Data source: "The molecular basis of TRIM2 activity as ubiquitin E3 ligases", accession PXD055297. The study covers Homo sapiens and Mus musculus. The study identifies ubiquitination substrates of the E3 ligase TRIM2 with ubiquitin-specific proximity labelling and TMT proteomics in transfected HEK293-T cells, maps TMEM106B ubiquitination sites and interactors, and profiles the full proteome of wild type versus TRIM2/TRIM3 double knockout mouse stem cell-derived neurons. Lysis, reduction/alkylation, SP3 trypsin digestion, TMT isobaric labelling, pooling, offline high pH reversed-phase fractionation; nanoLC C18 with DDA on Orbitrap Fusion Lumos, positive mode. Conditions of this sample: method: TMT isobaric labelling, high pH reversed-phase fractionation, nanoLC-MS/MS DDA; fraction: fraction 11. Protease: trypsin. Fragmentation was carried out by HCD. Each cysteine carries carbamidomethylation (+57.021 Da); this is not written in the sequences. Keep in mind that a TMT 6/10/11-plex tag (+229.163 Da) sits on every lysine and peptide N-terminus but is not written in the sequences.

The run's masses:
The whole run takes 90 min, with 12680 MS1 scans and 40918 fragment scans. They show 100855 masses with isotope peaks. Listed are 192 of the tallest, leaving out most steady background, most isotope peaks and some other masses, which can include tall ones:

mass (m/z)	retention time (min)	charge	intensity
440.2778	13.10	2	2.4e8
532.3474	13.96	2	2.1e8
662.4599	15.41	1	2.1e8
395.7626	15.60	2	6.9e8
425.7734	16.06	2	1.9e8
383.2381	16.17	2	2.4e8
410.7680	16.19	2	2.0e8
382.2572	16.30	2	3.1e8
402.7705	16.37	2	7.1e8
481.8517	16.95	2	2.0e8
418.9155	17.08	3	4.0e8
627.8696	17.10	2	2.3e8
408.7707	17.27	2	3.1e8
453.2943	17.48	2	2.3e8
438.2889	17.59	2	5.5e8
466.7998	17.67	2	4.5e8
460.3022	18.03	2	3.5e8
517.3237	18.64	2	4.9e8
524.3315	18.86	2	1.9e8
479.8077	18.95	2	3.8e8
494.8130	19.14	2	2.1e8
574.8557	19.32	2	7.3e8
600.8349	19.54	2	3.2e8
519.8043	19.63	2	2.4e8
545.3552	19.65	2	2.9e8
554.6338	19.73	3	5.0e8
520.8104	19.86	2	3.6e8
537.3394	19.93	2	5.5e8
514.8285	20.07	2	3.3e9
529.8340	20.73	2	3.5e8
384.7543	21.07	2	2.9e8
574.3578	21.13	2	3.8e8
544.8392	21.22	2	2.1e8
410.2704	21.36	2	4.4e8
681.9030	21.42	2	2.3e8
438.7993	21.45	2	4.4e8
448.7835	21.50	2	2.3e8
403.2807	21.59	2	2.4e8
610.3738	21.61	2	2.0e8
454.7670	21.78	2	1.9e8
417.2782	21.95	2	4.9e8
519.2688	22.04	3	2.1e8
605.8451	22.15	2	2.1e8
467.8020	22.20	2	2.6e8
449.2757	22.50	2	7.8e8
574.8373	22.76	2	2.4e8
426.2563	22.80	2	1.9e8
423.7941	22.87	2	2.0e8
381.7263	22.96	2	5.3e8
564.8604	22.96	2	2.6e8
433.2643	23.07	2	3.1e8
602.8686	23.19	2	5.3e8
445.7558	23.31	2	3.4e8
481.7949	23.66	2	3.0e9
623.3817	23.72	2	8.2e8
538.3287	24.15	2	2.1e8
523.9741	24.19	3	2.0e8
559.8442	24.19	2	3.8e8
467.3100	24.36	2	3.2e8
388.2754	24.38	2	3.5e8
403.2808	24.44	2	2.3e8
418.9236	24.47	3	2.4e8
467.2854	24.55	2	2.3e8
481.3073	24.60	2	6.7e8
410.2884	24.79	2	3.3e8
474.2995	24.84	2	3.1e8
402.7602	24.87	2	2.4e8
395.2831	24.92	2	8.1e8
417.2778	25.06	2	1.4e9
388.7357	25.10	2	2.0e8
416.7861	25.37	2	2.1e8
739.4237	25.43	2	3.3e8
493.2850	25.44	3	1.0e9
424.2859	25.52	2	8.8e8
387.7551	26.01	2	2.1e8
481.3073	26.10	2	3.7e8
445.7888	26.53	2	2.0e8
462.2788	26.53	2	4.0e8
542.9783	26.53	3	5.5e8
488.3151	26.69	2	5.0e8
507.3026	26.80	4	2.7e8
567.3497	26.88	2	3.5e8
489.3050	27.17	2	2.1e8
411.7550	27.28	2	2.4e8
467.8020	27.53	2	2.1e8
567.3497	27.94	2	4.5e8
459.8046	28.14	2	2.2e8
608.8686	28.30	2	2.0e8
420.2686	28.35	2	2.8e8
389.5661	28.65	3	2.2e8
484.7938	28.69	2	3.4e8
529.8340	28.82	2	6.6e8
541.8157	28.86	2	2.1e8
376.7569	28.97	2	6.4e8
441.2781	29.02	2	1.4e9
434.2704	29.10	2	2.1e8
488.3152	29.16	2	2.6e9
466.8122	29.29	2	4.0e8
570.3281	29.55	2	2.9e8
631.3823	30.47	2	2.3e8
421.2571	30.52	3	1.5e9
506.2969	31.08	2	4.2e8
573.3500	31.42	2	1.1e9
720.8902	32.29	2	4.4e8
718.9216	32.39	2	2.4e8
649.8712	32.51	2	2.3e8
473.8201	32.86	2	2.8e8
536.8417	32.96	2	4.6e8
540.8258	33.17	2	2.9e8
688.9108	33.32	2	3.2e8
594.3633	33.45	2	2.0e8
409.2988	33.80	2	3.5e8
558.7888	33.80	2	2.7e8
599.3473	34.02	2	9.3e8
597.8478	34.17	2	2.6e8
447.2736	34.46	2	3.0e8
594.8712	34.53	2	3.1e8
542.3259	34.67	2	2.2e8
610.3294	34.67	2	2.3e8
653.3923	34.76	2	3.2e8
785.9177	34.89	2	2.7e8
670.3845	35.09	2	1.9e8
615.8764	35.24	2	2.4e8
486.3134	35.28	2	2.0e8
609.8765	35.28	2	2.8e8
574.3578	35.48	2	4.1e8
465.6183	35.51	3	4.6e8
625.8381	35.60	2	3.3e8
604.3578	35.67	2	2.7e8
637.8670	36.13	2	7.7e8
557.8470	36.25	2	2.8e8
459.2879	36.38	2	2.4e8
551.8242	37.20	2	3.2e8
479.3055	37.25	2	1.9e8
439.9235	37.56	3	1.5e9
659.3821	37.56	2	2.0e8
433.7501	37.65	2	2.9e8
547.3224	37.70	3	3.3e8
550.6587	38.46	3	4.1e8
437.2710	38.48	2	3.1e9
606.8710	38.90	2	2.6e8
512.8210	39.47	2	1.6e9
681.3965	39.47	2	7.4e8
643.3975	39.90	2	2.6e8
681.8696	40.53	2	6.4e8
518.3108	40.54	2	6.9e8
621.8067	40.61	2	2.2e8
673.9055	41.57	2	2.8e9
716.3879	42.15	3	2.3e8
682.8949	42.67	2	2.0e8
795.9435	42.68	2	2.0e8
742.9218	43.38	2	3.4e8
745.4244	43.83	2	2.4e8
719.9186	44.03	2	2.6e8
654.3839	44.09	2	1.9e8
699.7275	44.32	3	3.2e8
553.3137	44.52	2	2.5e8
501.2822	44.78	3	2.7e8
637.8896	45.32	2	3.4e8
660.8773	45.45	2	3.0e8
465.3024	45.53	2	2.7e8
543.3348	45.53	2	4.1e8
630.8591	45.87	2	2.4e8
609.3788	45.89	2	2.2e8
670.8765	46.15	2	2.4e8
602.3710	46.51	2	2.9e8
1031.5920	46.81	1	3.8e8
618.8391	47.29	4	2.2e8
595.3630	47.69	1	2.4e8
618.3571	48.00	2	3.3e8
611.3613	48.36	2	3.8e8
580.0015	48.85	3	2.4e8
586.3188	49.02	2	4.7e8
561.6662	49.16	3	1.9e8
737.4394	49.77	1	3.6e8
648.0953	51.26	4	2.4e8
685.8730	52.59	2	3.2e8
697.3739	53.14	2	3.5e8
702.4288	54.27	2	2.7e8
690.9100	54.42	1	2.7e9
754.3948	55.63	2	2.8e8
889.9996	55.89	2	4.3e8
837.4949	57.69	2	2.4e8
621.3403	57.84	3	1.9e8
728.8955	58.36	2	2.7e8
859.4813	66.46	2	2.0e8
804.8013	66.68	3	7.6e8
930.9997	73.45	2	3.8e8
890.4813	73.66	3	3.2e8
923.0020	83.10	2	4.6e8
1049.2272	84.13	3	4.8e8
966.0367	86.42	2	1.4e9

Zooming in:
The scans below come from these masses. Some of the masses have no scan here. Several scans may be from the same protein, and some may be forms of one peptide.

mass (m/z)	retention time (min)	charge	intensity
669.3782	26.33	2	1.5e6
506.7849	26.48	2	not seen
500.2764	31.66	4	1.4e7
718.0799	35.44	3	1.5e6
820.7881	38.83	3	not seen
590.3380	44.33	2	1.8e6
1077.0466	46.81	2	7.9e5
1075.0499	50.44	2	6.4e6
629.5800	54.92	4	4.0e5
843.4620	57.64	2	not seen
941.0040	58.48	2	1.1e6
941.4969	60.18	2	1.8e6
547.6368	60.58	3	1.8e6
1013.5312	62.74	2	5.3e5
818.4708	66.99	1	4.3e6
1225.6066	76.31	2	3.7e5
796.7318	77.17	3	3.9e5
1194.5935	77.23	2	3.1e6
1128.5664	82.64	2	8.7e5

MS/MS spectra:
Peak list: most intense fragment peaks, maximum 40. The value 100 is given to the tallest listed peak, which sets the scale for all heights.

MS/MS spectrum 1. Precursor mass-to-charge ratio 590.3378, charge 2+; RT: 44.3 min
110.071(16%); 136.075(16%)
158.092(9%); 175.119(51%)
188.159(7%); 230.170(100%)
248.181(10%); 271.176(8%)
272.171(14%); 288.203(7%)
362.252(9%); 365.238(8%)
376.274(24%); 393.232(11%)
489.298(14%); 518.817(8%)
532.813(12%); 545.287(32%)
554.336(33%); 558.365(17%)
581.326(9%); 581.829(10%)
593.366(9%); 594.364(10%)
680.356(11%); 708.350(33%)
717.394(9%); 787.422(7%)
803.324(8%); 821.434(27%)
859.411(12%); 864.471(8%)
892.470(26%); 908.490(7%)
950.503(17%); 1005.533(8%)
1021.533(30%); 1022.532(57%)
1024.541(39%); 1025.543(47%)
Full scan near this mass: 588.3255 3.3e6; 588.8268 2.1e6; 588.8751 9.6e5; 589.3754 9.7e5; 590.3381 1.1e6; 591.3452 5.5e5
First choice: SNNYLALR
Est. probability: 99%
Protein: Thrombospondin type-1 domain-containing protein 4 (Thsd4, Q3UTY6)
Matched peaks: 175.119 [y1] | 288.203 [y2] | 545.287 [b3] | 708.350 [b4] | 821.434 [b5] | 892.470 [b6] | 158.092 [y1-17] | 271.176 [y2-17] | 680.356 [a4] | 864.471 [a6] | 581.326 [parent-18^2] | 581.829 [parent-17^2] | 136.075 [imm. Y] | 230.170 [intact tag]

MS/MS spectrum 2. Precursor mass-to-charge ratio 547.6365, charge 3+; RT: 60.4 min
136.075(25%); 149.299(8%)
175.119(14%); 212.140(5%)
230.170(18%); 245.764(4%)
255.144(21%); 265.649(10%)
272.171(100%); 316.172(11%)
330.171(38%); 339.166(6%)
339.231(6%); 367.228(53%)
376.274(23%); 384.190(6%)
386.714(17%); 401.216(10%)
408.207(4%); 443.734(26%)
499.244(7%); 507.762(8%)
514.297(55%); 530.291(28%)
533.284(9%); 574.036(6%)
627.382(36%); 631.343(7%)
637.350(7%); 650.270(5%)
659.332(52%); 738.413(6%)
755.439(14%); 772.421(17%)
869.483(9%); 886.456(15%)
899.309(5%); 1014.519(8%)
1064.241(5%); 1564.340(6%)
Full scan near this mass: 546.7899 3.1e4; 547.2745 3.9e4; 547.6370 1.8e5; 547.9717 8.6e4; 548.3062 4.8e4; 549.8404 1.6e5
First choice: HYELNQLLEPR
Est. probability: 99%
Protein: Nuclear pore complex protein Nup98-Nup96 (Nup98, Q6PFD9)
Matched peaks: 175.119 [y1] | 272.171 [y2] | 401.216 [y3] | 514.297 [y4] | 627.382 [y5] | 755.439 [y6] | 869.483 [y7] | 367.228 [b1] | 530.291 [b2] | 265.649 [b2^2] | 659.332 [b3] | 330.171 [b3^2] | 772.421 [b4] | 386.714 [b4^2] | 886.456 [b5] | 443.734 [b5^2] | 1014.519 [b6] | 507.762 [b6^2] | 255.144 [y2-17] | 384.190 [y3-17] | 738.413 [y6-17] | 499.244 [b6-17^2] | 339.231 [a1] | 631.343 [a3] | 136.075 [imm. Y] | 230.170 [intact tag]

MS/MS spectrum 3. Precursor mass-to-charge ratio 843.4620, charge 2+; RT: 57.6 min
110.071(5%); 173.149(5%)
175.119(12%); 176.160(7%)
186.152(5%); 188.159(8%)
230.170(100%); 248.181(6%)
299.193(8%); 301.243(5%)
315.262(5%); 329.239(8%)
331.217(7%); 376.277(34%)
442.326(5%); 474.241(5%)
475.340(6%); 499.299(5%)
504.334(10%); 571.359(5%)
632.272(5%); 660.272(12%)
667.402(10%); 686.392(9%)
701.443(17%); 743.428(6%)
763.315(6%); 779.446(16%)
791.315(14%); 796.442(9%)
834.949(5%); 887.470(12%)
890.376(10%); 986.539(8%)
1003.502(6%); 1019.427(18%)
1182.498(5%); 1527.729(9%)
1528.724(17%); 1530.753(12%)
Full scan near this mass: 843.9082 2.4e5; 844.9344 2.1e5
First choice: TGLQNMELAPVQR
Est. probability: 90%
Protein: LLGL scribble cell polarity complex component 2 (Llgl2, Q3TJ91)
Matched peaks: 175.119 [y1] | 499.299 [y4] | 331.217 [b1] | 743.428 [b5] | 1003.502 [b7] | 834.949 [parent-17^2] | 230.170 [intact tag]

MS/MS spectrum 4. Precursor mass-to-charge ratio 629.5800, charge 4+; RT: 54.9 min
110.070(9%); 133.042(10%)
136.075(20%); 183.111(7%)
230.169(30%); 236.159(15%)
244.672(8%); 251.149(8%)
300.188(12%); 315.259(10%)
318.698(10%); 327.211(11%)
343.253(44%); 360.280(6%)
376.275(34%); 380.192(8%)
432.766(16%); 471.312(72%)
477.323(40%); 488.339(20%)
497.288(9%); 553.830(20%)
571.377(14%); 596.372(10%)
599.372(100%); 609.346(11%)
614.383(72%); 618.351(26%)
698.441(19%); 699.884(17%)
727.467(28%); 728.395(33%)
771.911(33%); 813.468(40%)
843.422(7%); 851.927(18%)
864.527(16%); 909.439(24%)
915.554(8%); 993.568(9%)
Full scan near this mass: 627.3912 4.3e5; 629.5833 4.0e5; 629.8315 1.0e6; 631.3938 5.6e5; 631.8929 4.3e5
First choice: IQQVDCSGYELEHLHTK
Est. probability: 99%
Protein: Nuclear pore complex protein Nup98-Nup96 (Nup98, Q6PFD9)
Matched peaks: 376.275 [y1] | 477.323 [y2] | 614.383 [y3] | 727.467 [y4] | 864.527 [y5] | 432.766 [y5^2] | 993.568 [y6] | 497.288 [y6^2] | 553.830 [y7^2] | 618.351 [y8^2] | 699.884 [y9^2] | 728.395 [y10^2] | 771.911 [y11^2] | 851.927 [y12^2] | 909.439 [y13^2] | 343.253 [b1] | 471.312 [b2] | 599.372 [b3] | 698.441 [b4] | 813.468 [b5] | 596.372 [y3-18] | 609.346 [y8-18^2] | 315.259 [a1] | 571.377 [a3] | 251.149 [HL internal] | 380.192 [LEH internal] | 110.070 [imm. H] | 133.042 [imm. C(cam)] | 136.075 [imm. Y] | 230.169 [intact tag]

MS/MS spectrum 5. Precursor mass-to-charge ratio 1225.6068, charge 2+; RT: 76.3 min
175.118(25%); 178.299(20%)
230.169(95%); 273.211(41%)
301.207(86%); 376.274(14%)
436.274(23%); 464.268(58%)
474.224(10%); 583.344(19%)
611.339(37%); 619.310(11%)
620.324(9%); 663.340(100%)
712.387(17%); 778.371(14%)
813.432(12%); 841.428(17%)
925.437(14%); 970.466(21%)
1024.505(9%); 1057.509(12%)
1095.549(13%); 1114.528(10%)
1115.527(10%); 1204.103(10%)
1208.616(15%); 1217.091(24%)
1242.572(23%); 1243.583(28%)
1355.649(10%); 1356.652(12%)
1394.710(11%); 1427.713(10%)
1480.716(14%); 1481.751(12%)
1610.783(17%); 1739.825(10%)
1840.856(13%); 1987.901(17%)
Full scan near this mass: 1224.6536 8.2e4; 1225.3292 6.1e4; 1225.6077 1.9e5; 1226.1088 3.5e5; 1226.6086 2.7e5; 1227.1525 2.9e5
First choice: AYFTEESGQIAVFDATNTTR
Est. probability: 99%
Protein: 6-phosphofructo-2-kinase/fructose-2,6-bisphosphatase 2 (Pfkfb2, P70265)
Matched peaks: 175.118 [y1] | 663.340 [y6] | 778.371 [y7] | 925.437 [y8] | 1024.505 [y9] | 1095.549 [y10] | 1208.616 [y11] | 1480.716 [y14] | 301.207 [b1] | 464.268 [b2] | 611.339 [b3] | 712.387 [b4] | 841.428 [b5] | 970.466 [b6] | 1057.509 [b7] | 1114.528 [b8] | 1242.572 [b9] | 1355.649 [b10] | 474.224 [y4-17] | 273.211 [a1] | 436.274 [a2] | 583.344 [a3] | 813.432 [a5] | 1217.091 [parent-17^2] | 230.169 [intact tag] | 1115.527 [b8 isotope] | 1243.583 [b9 isotope] | 1356.652 [b10 isotope]

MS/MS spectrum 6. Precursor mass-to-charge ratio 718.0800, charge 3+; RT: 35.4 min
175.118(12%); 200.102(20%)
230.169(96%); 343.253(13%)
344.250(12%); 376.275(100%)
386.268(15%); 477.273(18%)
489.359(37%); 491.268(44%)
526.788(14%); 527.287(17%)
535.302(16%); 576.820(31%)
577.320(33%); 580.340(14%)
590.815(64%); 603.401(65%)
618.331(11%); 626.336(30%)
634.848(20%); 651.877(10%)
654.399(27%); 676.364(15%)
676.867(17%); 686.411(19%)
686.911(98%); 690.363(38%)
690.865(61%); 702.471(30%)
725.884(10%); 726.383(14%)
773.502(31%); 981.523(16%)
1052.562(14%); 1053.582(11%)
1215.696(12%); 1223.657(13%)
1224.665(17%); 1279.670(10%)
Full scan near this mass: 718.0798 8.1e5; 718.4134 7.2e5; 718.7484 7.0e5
First choice: RPGGPTGEAQAQAVNIK
Est. probability: 99%
Protein: LLGL scribble cell polarity complex component 2 (Llgl2, Q3TJ91)
Matched peaks: 376.275 [y1] | 489.359 [y2] | 603.401 [y3] | 702.471 [y4] | 773.502 [y5] | 386.268 [b1] | 981.523 [b8] | 491.268 [b8^2] | 1052.562 [b9] | 526.788 [b9^2] | 590.815 [b10^2] | 626.336 [b11^2] | 690.363 [b12^2] | 725.884 [b13^2] | 580.340 [b4-17] | 200.102 [AQ internal] | 230.169 [intact tag] | 527.287 [b9^2 isotope] | 690.865 [b12^2 isotope] | 726.383 [b13^2 isotope]

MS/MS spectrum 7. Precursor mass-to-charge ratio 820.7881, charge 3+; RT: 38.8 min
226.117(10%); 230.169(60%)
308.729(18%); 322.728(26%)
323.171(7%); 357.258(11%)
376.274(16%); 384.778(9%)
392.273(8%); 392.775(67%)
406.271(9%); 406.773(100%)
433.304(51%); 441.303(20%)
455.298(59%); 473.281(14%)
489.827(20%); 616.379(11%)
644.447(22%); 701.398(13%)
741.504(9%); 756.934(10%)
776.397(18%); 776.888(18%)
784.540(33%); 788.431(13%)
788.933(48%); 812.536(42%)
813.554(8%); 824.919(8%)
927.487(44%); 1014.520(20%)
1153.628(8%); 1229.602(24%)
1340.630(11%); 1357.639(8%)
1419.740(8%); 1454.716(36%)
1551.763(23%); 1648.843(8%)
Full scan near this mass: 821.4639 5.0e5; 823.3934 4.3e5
First choice: GKPAPPPQSQSPEVEQLGR
Est. probability: 99%
Protein: Nuclear pore complex protein Nup98-Nup96 (Nup98, Q6PFD9)
Matched peaks: 473.281 [y4] | 701.398 [y6] | 927.487 [y8] | 1014.520 [y9] | 1229.602 [y11] | 1454.716 [y13] | 1551.763 [y14] | 776.397 [y14^2] | 824.919 [y15^2] | 644.447 [b2] | 322.728 [b2^2] | 741.504 [b3] | 812.536 [b4] | 406.773 [b4^2] | 455.298 [b5^2] | 616.379 [b8^2] | 1340.630 [y12-17] | 784.540 [a4] | 226.117 [PQ internal] | 323.171 [PPQ internal] | 230.169 [intact tag]

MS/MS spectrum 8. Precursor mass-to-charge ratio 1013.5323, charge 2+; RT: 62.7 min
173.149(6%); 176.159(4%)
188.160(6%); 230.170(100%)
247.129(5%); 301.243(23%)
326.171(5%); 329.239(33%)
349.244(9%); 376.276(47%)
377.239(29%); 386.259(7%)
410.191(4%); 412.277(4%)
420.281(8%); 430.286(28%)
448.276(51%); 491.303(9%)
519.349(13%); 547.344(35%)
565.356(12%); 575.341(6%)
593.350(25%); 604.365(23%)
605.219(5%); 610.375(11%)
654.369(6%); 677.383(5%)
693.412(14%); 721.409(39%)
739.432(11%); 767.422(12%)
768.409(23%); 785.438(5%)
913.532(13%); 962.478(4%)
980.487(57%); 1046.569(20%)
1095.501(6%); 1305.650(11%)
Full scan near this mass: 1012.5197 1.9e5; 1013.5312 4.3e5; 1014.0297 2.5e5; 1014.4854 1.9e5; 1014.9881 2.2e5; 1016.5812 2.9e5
First choice: VTYQPLDPDNYDK
Est. probability: 99%
Protein: 6-phosphofructo-2-kinase/fructose-2,6-bisphosphatase 2 (Pfkfb2, P70265)
Matched peaks: 376.276 [y1] | 491.303 [y2] | 654.369 [y3] | 768.409 [y4] | 980.487 [y6] | 1305.650 [y9] | 329.239 [b1] | 430.286 [b2] | 593.350 [b3] | 721.409 [b4] | 1046.569 [b7] | 962.478 [y6-18] | 412.277 [b2-18] | 575.341 [b3-18] | 913.532 [b6-18] | 301.243 [a1] | 565.356 [a3] | 693.412 [a4] | 326.171 [PLD internal] | 605.219 [PDNYD internal] | 230.170 [intact tag]

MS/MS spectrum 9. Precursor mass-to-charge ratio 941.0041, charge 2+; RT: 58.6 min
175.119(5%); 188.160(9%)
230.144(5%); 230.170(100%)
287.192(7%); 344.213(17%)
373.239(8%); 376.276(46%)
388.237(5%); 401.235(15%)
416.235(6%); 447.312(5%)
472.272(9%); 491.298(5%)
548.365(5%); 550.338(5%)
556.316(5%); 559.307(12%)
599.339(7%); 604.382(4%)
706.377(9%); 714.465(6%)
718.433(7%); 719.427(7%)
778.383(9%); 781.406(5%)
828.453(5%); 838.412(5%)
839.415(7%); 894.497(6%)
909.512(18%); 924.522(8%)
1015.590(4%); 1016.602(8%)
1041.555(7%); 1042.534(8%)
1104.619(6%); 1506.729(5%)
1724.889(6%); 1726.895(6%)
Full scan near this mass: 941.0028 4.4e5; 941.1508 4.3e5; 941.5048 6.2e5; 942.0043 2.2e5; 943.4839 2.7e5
First choice: NQSFCPTVNLDK
Est. probability: 99%
Protein: Large ribosomal subunit protein uL15 (Rpl27a, P14115)
Matched peaks: 376.276 [y1] | 491.298 [y2] | 604.382 [y3] | 718.433 [y4] | 1015.590 [y7] | 344.213 [b1] | 472.272 [b2] | 559.307 [b3] | 706.377 [b4] | 230.170 [intact tag]

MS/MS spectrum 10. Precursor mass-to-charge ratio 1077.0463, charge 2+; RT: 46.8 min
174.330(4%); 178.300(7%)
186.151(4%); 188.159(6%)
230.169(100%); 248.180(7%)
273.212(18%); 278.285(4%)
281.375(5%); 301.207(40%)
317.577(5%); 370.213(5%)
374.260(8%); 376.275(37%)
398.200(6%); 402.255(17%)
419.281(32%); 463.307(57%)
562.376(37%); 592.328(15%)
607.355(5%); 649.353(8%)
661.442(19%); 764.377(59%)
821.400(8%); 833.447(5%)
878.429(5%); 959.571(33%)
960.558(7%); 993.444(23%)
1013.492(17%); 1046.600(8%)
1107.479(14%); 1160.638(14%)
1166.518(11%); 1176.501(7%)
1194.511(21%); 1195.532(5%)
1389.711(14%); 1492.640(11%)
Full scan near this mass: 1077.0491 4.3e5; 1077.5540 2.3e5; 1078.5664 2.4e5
First choice: ATW[+3.9949]GDGGDNSPSNVVSK
Est. probability: 90%
Protein: Synaptosomal-associated protein 23 (Snap23, O09044)
Matched peaks: 376.275 [y1] | 463.307 [y2] | 562.376 [y3] | 661.442 [y4] | 959.571 [y7] | 1046.600 [y8] | 1160.638 [y9] | 1389.711 [y12] | 301.207 [b1] | 402.255 [b2] | 592.328 [b3] | 649.353 [b4] | 764.377 [b5] | 821.400 [b6] | 993.444 [b8] | 1107.479 [b9] | 1194.511 [b10] | 1492.640 [b13] | 1176.501 [b10-18] | 273.212 [a1] | 374.260 [a2] | 1166.518 [a10] | 398.200 [PSNV internal] | 230.169 [intact tag]

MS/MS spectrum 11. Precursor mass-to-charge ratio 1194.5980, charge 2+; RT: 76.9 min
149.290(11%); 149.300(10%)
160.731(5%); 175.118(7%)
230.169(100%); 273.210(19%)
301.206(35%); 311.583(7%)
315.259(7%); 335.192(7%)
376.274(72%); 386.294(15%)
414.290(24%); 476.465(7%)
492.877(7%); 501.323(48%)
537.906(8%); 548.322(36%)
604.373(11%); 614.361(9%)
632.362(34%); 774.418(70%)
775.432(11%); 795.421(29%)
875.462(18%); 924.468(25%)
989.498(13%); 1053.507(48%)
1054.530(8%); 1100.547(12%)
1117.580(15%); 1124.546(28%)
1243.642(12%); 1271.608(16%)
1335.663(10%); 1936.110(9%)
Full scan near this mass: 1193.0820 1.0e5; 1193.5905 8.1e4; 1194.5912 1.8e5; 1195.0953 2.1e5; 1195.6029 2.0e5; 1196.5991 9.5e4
First choice: ALSMYEEAFQNTPEGDK
Est. probability: 99%
Protein: Nuclear pore complex protein Nup98-Nup96 (Nup98, Q6PFD9)
Matched peaks: 376.274 [y1] | 548.322 [y3] | 774.418 [y5] | 875.462 [y6] | 989.498 [y7] | 1335.663 [y10] | 301.206 [b1] | 414.290 [b2] | 501.323 [b3] | 632.362 [b4] | 795.421 [b5] | 924.468 [b6] | 1053.507 [b7] | 1124.546 [b8] | 1271.608 [b9] | 1100.547 [y8-17] | 273.210 [a1] | 386.294 [a2] | 230.169 [intact tag]

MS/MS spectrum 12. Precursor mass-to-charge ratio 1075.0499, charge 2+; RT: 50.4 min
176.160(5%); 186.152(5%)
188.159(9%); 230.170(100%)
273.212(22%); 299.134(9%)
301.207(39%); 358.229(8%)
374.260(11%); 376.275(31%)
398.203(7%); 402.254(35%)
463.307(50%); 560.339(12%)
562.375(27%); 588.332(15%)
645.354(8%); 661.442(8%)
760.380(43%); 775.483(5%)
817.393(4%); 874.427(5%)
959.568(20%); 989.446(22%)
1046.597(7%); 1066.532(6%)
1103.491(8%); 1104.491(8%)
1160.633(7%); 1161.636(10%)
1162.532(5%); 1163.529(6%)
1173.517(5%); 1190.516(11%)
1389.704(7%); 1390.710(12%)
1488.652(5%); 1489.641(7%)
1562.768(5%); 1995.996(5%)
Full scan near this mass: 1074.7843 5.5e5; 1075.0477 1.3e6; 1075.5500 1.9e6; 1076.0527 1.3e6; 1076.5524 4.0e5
Relative to scan 10, the neutral mass is about 3.99 Da lighter. Shared peaks include scan 10's y1, y2, y3, y4, y7, y8, y9 and y12. Shifted by that mass: scan 10's b3 to 588.332, b4 to 645.354, b5 to 760.380, b6 to 817.393, b8 to 989.446.
First choice: ATWGDGGDNSPSNVVSK
Est. probability: 99%
Protein: Synaptosomal-associated protein 23 (Snap23, O09044)
Matched peaks: 376.275 [y1] | 463.307 [y2] | 562.375 [y3] | 661.442 [y4] | 775.483 [y5] | 959.568 [y7] | 1046.597 [y8] | 1160.633 [y9] | 1389.704 [y12] | 301.207 [b1] | 402.254 [b2] | 588.332 [b3] | 645.354 [b4] | 760.380 [b5] | 817.393 [b6] | 874.427 [b7] | 989.446 [b8] | 1103.491 [b9] | 1190.516 [b10] | 1488.652 [b13] | 273.212 [a1] | 374.260 [a2] | 560.339 [a3] | 1162.532 [a10] | 1066.532 [parent-17^2] | 299.134 [NSP internal] | 398.203 [PSNV internal] | 230.170 [intact tag] | 1104.491 [b9 isotope] | 1161.636 [y9 isotope] | 1163.529 [a10 isotope] | 1390.710 [y12 isotope]

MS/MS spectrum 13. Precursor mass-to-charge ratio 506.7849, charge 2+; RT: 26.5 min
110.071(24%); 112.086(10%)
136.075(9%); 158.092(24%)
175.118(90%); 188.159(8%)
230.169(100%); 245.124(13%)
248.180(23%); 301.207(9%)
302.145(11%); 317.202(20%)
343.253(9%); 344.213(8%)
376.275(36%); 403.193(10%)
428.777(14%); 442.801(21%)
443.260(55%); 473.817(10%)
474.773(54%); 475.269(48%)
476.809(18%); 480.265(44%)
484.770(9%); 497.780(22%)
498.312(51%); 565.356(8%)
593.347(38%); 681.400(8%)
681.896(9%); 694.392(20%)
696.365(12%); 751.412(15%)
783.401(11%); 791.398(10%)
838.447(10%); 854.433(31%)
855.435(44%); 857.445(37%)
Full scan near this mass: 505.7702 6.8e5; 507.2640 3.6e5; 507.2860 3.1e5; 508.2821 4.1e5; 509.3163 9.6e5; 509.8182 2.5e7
First choice: SYLTGSR
Est. probability: 99%
Protein: Nuclear pore complex protein Nup98-Nup96 (Nup98, Q6PFD9)
Matched peaks: 175.118 [y1] | 696.365 [y6] | 317.202 [b1] | 480.265 [b2] | 593.347 [b3] | 694.392 [b4] | 751.412 [b5] | 838.447 [b6] | 158.092 [y1-17] | 245.124 [y2-17] | 302.145 [y3-17] | 403.193 [y4-17] | 565.356 [a3] | 497.780 [parent-18^2] | 112.086 [imm. R-17] | 136.075 [imm. Y] | 230.169 [intact tag]

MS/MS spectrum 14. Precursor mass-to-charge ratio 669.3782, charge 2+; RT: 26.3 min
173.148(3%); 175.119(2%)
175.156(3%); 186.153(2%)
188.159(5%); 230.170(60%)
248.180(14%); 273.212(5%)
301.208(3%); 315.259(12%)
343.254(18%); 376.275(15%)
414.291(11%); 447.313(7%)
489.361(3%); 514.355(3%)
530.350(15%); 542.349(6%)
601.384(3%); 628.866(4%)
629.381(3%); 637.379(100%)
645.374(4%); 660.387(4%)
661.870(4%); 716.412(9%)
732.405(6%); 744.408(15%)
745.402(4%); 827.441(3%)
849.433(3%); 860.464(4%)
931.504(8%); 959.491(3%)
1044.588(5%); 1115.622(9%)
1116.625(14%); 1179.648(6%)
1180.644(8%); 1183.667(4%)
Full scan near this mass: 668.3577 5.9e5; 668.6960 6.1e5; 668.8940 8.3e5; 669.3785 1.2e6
First choice: LAQSDM[+15.9949]AK
Est. probability: 99%
Protein: Nuclear pore complex protein Nup98-Nup96 (Nup98, Q6PFD9)
Matched peaks: 376.275 [y1] | 447.313 [y2] | 343.254 [b1] | 414.291 [b2] | 542.349 [b3] | 629.381 [b4] | 744.408 [b5] | 530.350 [y3-64] | 645.374 [y4-64] | 732.405 [y5-64] | 860.464 [y6-64] | 931.504 [y7-64] | 827.441 [b6-64] | 315.259 [a1] | 514.355 [a3] | 601.384 [a4] | 716.412 [a5] | 637.379 [parent-64^2] | 230.170 [intact tag]

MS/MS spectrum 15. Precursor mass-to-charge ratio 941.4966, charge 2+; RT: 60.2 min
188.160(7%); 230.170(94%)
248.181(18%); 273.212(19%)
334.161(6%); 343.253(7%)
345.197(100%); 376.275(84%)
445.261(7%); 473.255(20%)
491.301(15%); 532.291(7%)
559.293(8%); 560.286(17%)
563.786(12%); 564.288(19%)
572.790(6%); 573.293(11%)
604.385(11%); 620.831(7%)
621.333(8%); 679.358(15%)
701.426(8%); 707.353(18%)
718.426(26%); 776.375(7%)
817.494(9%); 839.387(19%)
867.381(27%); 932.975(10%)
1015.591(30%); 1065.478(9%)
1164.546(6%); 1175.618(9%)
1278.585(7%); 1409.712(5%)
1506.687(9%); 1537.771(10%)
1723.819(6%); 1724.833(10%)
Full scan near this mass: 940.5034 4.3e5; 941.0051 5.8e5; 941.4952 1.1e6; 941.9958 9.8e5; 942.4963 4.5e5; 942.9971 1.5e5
Against scan 9, the neutral mass is about 0.98 Da heavier. Recurring here: scan 9's y1, y2, y3, y4 and y7. Shifted by that mass: scan 9's b1 to 345.197, b2 to 473.255, b3 to 560.286, b4 to 707.353.
First choice: N[+0.9840]QSFCPTVNLDK
Est. probability: 99%
Protein: Large ribosomal subunit protein uL15 (Rpl27a, P14115)
Matched peaks: 376.275 [y1] | 491.301 [y2] | 604.385 [y3] | 718.426 [y4] | 817.494 [y5] | 1015.591 [y7] | 1175.618 [y8] | 1409.712 [y10] | 1537.771 [y11] | 345.197 [b1] | 473.255 [b2] | 560.286 [b3] | 707.353 [b4] | 867.381 [b5] | 1065.478 [b7] | 1164.546 [b8] | 1278.585 [b9] | 1506.687 [b11] | 445.261 [a2] | 532.291 [a3] | 679.358 [a4] | 839.387 [a5] | 932.975 [parent-17^2] | 230.170 [intact tag]

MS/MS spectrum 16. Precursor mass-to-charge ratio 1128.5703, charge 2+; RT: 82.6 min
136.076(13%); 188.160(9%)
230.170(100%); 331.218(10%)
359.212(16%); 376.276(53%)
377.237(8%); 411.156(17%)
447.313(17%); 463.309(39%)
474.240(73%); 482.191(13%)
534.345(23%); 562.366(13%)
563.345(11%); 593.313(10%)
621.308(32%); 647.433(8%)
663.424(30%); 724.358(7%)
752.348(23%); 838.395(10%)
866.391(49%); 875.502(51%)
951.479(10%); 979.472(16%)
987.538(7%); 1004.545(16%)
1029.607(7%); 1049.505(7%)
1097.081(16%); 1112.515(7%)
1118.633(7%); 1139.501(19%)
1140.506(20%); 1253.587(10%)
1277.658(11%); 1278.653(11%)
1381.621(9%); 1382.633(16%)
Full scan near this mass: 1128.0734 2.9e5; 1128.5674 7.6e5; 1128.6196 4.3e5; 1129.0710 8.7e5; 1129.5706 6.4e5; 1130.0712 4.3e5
First choice: EDFMNICIEPDTVSK
Est. probability: 99%
Protein: Acylglycerol kinase, mitochondrial (Agk, Q9ESW4)
Matched peaks: 376.276 [y1] | 463.309 [y2] | 663.424 [y4] | 875.502 [y6] | 1004.545 [y7] | 1277.658 [y9] | 359.212 [b1] | 474.240 [b2] | 621.308 [b3] | 752.348 [b4] | 866.391 [b5] | 979.472 [b6] | 1139.501 [b7] | 1381.621 [b9] | 331.218 [a1] | 593.313 [a3] | 838.395 [a5] | 951.479 [a6] | 230.170 [intact tag] | 1140.506 [b7 isotope] | 1278.653 [y9 isotope]

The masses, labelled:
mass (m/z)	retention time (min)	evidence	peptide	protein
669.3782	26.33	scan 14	LAQSDM[+15.9949]AK	Nup98
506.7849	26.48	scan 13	SYLTGSR	Nup98
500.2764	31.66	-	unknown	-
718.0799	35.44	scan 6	RPGGPTGEAQAQAVNIK	Llgl2
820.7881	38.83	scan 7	GKPAPPPQSQSPEVEQLGR	Nup98
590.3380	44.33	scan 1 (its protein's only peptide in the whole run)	SNNYLALR	Thsd4 (rests on one peptide)
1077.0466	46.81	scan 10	ATW[+3.9949]GDGGDNSPSNVVSK	Snap23
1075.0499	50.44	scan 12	ATWGDGGDNSPSNVVSK	Snap23
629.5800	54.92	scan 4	IQQVDCSGYELEHLHTK	Nup98
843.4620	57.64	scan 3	TGLQNMELAPVQR	Llgl2
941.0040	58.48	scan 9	NQSFCPTVNLDK	Rpl27a
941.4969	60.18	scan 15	N[+0.9840]QSFCPTVNLDK	Rpl27a
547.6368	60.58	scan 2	HYELNQLLEPR	Nup98
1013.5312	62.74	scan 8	VTYQPLDPDNYDK	Pfkfb2
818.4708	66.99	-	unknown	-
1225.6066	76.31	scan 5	AYFTEESGQIAVFDATNTTR	Pfkfb2
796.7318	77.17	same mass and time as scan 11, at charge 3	ALSMYEEAFQNTPEGDK	Nup98
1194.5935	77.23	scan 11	ALSMYEEAFQNTPEGDK	Nup98
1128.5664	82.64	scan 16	EDFMNICIEPDTVSK	Agk

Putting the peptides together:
- Scans 2, 4, 7, 11, 13 and 14: 6 peptides of Nuclear pore complex protein Nup98-Nup96 (Nup98, Q6PFD9). These scans cover residues 924-942, 1335-1341, 1444-1460, 1502-1512, 1705-1721 and 1741-1748 of its 1816 residues.
- Scans 3 and 6: 2 peptides of LLGL scribble cell polarity complex component 2 (Llgl2, Q3TJ91). These scans cover residues 668-684 and 688-700 of its 1027 residues.
- Scans 5 and 8: 2 peptides of 6-phosphofructo-2-kinase/fructose-2,6-bisphosphatase 2 (Pfkfb2, P70265). These scans cover residues 118-137 and 202-214 of its 519 residues.